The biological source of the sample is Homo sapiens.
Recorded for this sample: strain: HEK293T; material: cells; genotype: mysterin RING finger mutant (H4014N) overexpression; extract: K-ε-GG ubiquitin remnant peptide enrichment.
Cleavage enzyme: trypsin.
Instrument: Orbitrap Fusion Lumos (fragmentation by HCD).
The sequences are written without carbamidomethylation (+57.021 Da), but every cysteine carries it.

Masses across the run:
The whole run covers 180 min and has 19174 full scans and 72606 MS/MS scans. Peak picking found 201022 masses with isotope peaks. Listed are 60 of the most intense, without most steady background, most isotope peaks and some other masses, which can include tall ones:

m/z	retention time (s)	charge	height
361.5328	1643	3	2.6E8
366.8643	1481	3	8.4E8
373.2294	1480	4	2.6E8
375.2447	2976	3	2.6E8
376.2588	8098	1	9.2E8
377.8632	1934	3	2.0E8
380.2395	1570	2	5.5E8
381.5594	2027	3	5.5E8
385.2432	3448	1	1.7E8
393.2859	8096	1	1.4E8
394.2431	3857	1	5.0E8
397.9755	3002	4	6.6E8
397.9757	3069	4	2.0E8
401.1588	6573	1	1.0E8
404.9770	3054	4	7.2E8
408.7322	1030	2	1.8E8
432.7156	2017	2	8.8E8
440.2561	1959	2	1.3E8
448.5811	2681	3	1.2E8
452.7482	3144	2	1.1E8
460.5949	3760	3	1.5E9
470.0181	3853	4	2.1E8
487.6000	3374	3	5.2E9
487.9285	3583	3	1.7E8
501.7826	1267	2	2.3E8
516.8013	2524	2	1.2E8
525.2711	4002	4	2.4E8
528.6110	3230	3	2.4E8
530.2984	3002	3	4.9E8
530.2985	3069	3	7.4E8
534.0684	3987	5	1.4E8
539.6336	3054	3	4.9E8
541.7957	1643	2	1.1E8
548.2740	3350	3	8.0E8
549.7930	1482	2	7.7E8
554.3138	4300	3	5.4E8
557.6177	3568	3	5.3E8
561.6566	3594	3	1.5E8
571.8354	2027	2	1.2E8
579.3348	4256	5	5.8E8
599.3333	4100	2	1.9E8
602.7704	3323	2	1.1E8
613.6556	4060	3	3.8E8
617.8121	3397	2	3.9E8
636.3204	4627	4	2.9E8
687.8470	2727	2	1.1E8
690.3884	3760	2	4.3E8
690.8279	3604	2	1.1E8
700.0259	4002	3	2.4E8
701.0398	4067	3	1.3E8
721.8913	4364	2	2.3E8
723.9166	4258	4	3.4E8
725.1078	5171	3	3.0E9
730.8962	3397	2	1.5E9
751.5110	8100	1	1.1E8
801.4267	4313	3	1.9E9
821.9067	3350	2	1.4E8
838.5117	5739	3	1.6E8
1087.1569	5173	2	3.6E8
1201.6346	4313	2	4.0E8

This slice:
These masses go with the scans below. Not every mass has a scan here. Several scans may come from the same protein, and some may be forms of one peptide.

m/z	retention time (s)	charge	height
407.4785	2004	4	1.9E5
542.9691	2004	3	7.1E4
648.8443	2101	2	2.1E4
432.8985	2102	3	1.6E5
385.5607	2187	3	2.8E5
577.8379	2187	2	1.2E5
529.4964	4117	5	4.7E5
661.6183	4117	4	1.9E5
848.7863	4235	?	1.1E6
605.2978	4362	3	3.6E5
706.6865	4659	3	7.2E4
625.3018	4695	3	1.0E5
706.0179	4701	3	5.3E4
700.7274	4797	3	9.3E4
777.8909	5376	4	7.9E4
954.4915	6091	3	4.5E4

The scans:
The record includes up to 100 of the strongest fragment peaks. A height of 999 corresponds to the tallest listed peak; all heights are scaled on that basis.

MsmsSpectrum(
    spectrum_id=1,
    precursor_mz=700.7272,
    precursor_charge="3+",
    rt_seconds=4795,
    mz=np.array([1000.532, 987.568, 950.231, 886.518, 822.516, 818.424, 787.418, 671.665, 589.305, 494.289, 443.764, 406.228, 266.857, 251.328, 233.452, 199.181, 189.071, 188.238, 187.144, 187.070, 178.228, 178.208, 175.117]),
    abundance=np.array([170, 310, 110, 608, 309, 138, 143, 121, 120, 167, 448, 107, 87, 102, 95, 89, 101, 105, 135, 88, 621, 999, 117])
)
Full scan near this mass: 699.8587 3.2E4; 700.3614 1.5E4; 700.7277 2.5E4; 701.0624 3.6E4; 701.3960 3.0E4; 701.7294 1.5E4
Assignments: 175.117 [y1], 443.764 [y7^2], 494.289 [y8^2], 822.516 [y7-64], 886.518 [y7], 987.568 [y8], 1000.532 [b10]
Best match: K(gg)LGMIAGGTGITPM(ox)LQLIR
Match probability: 60%

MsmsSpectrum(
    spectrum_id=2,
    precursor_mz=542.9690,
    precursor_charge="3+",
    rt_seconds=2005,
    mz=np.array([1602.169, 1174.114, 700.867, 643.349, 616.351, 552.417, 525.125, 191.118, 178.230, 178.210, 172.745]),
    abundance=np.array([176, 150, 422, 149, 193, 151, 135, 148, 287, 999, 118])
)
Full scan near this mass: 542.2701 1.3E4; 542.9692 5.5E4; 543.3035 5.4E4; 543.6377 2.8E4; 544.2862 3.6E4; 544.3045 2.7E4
Assignments: 643.349 [y10^2], 700.867 [y11^2]
Best match: LLDK(gg)TTVSHNTKR
Match probability: 45%
Lower-ranked matches: LLDKTTVSHNTK(gg)R (confidence 10%)
The site of the modification is ambiguous.

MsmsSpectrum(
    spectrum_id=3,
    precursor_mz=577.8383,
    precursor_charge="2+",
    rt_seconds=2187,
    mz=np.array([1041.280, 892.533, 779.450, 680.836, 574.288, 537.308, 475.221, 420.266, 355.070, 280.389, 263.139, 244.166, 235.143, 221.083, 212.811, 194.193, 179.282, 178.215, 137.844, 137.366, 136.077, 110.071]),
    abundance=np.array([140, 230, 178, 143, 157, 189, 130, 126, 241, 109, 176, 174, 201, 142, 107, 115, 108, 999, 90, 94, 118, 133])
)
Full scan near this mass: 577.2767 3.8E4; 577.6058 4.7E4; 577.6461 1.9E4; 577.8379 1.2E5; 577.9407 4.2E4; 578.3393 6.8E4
Assignments: 110.071 [imm. H], 136.077 [imm. Y], 235.143 [a2], 244.166 [y2], 263.139 [b2], 537.308 [y5], 779.450 [y6], 892.533 [y7]
Best match: VYLK(gg)GVHPK
Match probability: 99%

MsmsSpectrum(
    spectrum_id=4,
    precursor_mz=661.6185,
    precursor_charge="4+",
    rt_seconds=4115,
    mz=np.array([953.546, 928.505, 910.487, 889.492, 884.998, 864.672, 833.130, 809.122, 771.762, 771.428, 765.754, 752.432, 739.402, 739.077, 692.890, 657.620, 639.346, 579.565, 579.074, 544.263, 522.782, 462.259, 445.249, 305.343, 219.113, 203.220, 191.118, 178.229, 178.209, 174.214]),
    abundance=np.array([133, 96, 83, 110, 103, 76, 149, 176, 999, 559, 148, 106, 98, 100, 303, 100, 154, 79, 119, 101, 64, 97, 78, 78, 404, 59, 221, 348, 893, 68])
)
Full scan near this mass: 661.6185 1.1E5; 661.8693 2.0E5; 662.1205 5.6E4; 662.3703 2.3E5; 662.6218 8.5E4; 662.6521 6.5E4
Assignments: 191.118 [a2], 219.113 [b2], 445.249 [y7^2], 462.259 [y11^3], 544.263 [PTAHH internal], 639.346 [y5], 692.890 [y11^2], 739.077 [y19^3], 752.432 [y6], 771.428 [y20^3], 771.762 [y20^3 isotope], 809.122 [y21^3], 889.492 [y7], 953.546 [y16^2]
Best match: FALPTAHHTLGLPVGK(gg)HIYLSTR
Match probability: 90%

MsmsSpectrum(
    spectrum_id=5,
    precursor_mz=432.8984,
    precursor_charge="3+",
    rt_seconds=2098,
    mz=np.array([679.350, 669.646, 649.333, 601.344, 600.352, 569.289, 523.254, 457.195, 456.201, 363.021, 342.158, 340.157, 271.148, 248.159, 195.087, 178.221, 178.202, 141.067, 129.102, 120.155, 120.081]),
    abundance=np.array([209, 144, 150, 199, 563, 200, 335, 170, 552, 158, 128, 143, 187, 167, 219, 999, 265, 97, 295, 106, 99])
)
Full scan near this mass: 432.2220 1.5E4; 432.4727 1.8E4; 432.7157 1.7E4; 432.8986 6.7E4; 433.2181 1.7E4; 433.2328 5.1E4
Assignments: 120.081 [imm. F], 129.102 [y1-18], 195.087 [b2], 342.158 [b3], 456.201 [b4], 569.289 [b5], 600.352 [y4]
Best match: GHFNIQPNK(gg)K
Match probability: 95%

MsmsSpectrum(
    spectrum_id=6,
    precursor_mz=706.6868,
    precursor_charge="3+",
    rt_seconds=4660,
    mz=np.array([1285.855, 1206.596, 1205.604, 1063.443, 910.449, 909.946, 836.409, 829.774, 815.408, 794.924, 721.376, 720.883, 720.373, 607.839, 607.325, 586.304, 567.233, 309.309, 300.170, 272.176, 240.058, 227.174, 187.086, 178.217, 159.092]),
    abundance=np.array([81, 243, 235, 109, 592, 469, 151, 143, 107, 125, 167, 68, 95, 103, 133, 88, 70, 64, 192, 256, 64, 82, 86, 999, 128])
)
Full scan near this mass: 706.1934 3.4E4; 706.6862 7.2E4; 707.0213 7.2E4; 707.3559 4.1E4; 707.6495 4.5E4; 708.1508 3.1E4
Assignments: 159.092 [imm. W], 272.176 [a2], 300.170 [b2], 836.409 [y13^2], 909.946 [y14^2], 910.449 [y14^2 isotope], 1205.604 [y9]
Best match: LWFTLDHPPK(gg)DWAYSK
Match probability: 45%
Lower-ranked matches: LWFTLDHPPKDWAYSK(gg) (confidence 15%)
The site of the modification is ambiguous.

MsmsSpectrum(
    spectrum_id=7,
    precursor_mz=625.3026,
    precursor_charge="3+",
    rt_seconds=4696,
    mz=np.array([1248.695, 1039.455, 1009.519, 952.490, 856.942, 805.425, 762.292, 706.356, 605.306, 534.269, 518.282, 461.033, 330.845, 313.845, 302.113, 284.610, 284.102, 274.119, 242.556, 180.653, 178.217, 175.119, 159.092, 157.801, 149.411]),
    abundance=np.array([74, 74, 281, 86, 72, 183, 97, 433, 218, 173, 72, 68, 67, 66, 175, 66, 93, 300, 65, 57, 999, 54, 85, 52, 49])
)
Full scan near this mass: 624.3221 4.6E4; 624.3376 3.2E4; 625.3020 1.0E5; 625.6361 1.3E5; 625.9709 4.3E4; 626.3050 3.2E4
Assignments: 159.092 [imm. W], 175.119 [y1], 274.119 [a2], 284.102 [b2-18], 302.113 [b2], 534.269 [y4], 605.306 [y5], 706.356 [y6], 805.425 [y7], 952.490 [y8], 1009.519 [y9]
Best match: DWAYSK(gg)GFVTADMIR
Match probability: 99%

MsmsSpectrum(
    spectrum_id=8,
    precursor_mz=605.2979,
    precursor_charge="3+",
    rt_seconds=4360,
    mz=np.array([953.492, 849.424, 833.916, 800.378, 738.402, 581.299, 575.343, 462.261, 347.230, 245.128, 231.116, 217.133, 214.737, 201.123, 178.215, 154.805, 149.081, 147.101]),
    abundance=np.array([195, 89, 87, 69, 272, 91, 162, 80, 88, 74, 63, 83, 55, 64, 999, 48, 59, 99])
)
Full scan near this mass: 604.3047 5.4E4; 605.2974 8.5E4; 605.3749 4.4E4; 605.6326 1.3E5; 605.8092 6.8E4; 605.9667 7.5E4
Assignments: 201.123 [SL internal], 217.133 [a2], 245.128 [b2], 347.230 [y3], 462.261 [y4], 575.343 [y5], 738.402 [y6], 833.916 [y14^2], 849.424 [y7-17], 953.492 [y8]
Best match: FPEGGK(gg)MSQYLDSLK
Match probability: 99%

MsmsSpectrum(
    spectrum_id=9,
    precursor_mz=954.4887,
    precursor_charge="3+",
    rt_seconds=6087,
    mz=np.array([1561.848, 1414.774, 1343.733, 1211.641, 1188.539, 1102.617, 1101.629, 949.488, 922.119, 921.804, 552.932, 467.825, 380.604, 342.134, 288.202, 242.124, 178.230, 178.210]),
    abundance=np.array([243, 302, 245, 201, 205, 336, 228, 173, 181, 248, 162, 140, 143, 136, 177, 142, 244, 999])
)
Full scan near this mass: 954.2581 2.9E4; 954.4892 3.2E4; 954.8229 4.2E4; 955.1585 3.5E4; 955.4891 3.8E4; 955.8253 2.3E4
Assignments: 288.202 [y2], 342.134 [PED internal], 1101.629 [y8], 1343.733 [y10], 1414.774 [y11], 1561.848 [y12]
Best match: VPEDPTQCFLLFANQTEK(gg)DIILR
Match probability: 60%

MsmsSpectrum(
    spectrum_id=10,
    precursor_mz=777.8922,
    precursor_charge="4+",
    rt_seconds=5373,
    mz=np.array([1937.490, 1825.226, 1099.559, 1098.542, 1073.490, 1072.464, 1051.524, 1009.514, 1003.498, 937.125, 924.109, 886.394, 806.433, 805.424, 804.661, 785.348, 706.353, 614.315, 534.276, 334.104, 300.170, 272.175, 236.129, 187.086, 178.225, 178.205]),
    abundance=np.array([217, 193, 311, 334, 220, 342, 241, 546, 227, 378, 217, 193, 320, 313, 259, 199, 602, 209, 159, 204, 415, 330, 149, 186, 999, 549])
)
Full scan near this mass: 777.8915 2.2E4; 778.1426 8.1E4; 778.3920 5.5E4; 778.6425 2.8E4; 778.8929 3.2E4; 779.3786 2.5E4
Relative to scan 7, the neutral mass is about 1234.65 Da heavier. Shared peaks include that scan's y4, y6, y7 and y9.
Assignments: 272.175 [a2], 300.170 [b2], 534.276 [y4], 706.353 [y6], 805.424 [y7], 806.433 [y7 isotope], 937.125 [y23^3], 1009.514 [y9], 1098.542 [y18^2]
Best match: LWFTLDHPPKDWAYSK(gg)GFVTADMIR
Match probability: 50%
Lower-ranked matches: LWFTLDHPPK(gg)DWAYSKGFVTADMIR (confidence 40%)
The site of the modification is ambiguous.

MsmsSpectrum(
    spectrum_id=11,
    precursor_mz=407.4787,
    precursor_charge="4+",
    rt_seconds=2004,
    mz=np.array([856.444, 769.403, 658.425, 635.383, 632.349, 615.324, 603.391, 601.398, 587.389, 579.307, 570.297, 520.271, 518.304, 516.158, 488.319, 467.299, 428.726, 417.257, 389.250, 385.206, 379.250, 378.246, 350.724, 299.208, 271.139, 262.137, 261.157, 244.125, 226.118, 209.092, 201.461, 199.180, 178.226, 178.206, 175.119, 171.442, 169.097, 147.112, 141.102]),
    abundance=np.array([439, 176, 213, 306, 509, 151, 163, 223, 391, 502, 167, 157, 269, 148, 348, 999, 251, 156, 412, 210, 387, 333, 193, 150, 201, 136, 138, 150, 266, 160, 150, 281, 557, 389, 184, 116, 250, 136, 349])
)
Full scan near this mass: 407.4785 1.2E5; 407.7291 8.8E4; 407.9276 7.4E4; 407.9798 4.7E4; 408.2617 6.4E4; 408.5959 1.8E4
Assignments: 175.119 [y1], 199.180 [a2], 385.206 [y5^2], 417.257 [y2], 428.726 [y6^2], 518.304 [y3], 520.271 [y8-17^2], 570.297 [y9-18^2], 579.307 [y9^2], 615.324 [y4-17], 632.349 [y4], 769.403 [y5], 856.444 [y6]
Best match: LLDKTTVSHNTK(gg)R
Match probability: 99%

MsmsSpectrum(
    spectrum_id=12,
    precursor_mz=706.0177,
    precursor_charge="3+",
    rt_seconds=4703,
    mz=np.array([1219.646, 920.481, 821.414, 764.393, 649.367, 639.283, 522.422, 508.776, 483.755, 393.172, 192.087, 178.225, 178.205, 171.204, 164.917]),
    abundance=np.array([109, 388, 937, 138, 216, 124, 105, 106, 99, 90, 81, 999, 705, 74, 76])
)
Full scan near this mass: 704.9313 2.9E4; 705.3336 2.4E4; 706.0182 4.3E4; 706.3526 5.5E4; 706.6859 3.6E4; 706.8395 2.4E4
Assignments: 639.283 [b5], 649.367 [y5], 764.393 [y6], 821.414 [y7], 920.481 [y8]
Best match: M(ox)SQYLDSLK(gg)VGDVVEFR
Match probability: 90%

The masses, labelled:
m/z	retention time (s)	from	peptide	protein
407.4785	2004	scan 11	LLDKTTVSHNTK(gg)R	CYB5R1
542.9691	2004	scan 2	LLDK(gg)TTVSHNTKR (only a guess)	CYB5R1, if the peptide is right
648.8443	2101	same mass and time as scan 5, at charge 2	GHFNIQPNK(gg)K	CYB5R1
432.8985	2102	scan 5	GHFNIQPNK(gg)K	CYB5R1
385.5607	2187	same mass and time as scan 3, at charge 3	VYLK(gg)GVHPK	CYB5R1
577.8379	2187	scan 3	VYLK(gg)GVHPK	CYB5R1
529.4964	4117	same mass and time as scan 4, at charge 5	FALPTAHHTLGLPVGK(gg)HIYLSTR	CYB5R1
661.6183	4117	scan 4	FALPTAHHTLGLPVGK(gg)HIYLSTR	CYB5R1
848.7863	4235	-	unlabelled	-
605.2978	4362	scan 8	FPEGGK(gg)MSQYLDSLK	CYB5R1
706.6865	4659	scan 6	LWFTLDHPPK(gg)DWAYSK (only a guess)	CYB5R1, if the peptide is right
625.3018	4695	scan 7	DWAYSK(gg)GFVTADMIR	CYB5R1
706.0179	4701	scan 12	M(ox)SQYLDSLK(gg)VGDVVEFR	CYB5R1
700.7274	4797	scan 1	K(gg)LGMIAGGTGITPM(ox)LQLIR (uncertain)	CYB5R1, if the peptide is right
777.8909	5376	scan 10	LWFTLDHPPKDWAYSK(gg)GFVTADMIR (site uncertain)	CYB5R1
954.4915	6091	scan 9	VPEDPTQCFLLFANQTEK(gg)DIILR (uncertain)	CYB5R1, if the peptide is right

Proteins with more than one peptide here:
- Scans 3, 4, 5, 7, 8, 10, 11 and 12: 8 peptides of NADH-cytochrome b5 reductase 1 (CYB5R1, Q9UHQ9). These scans cover residues 51-63, 66-88, 116-147, 159-168 and 239-263 of its 305 residues. Scans 1, 2, 6 and 9 may belong here too.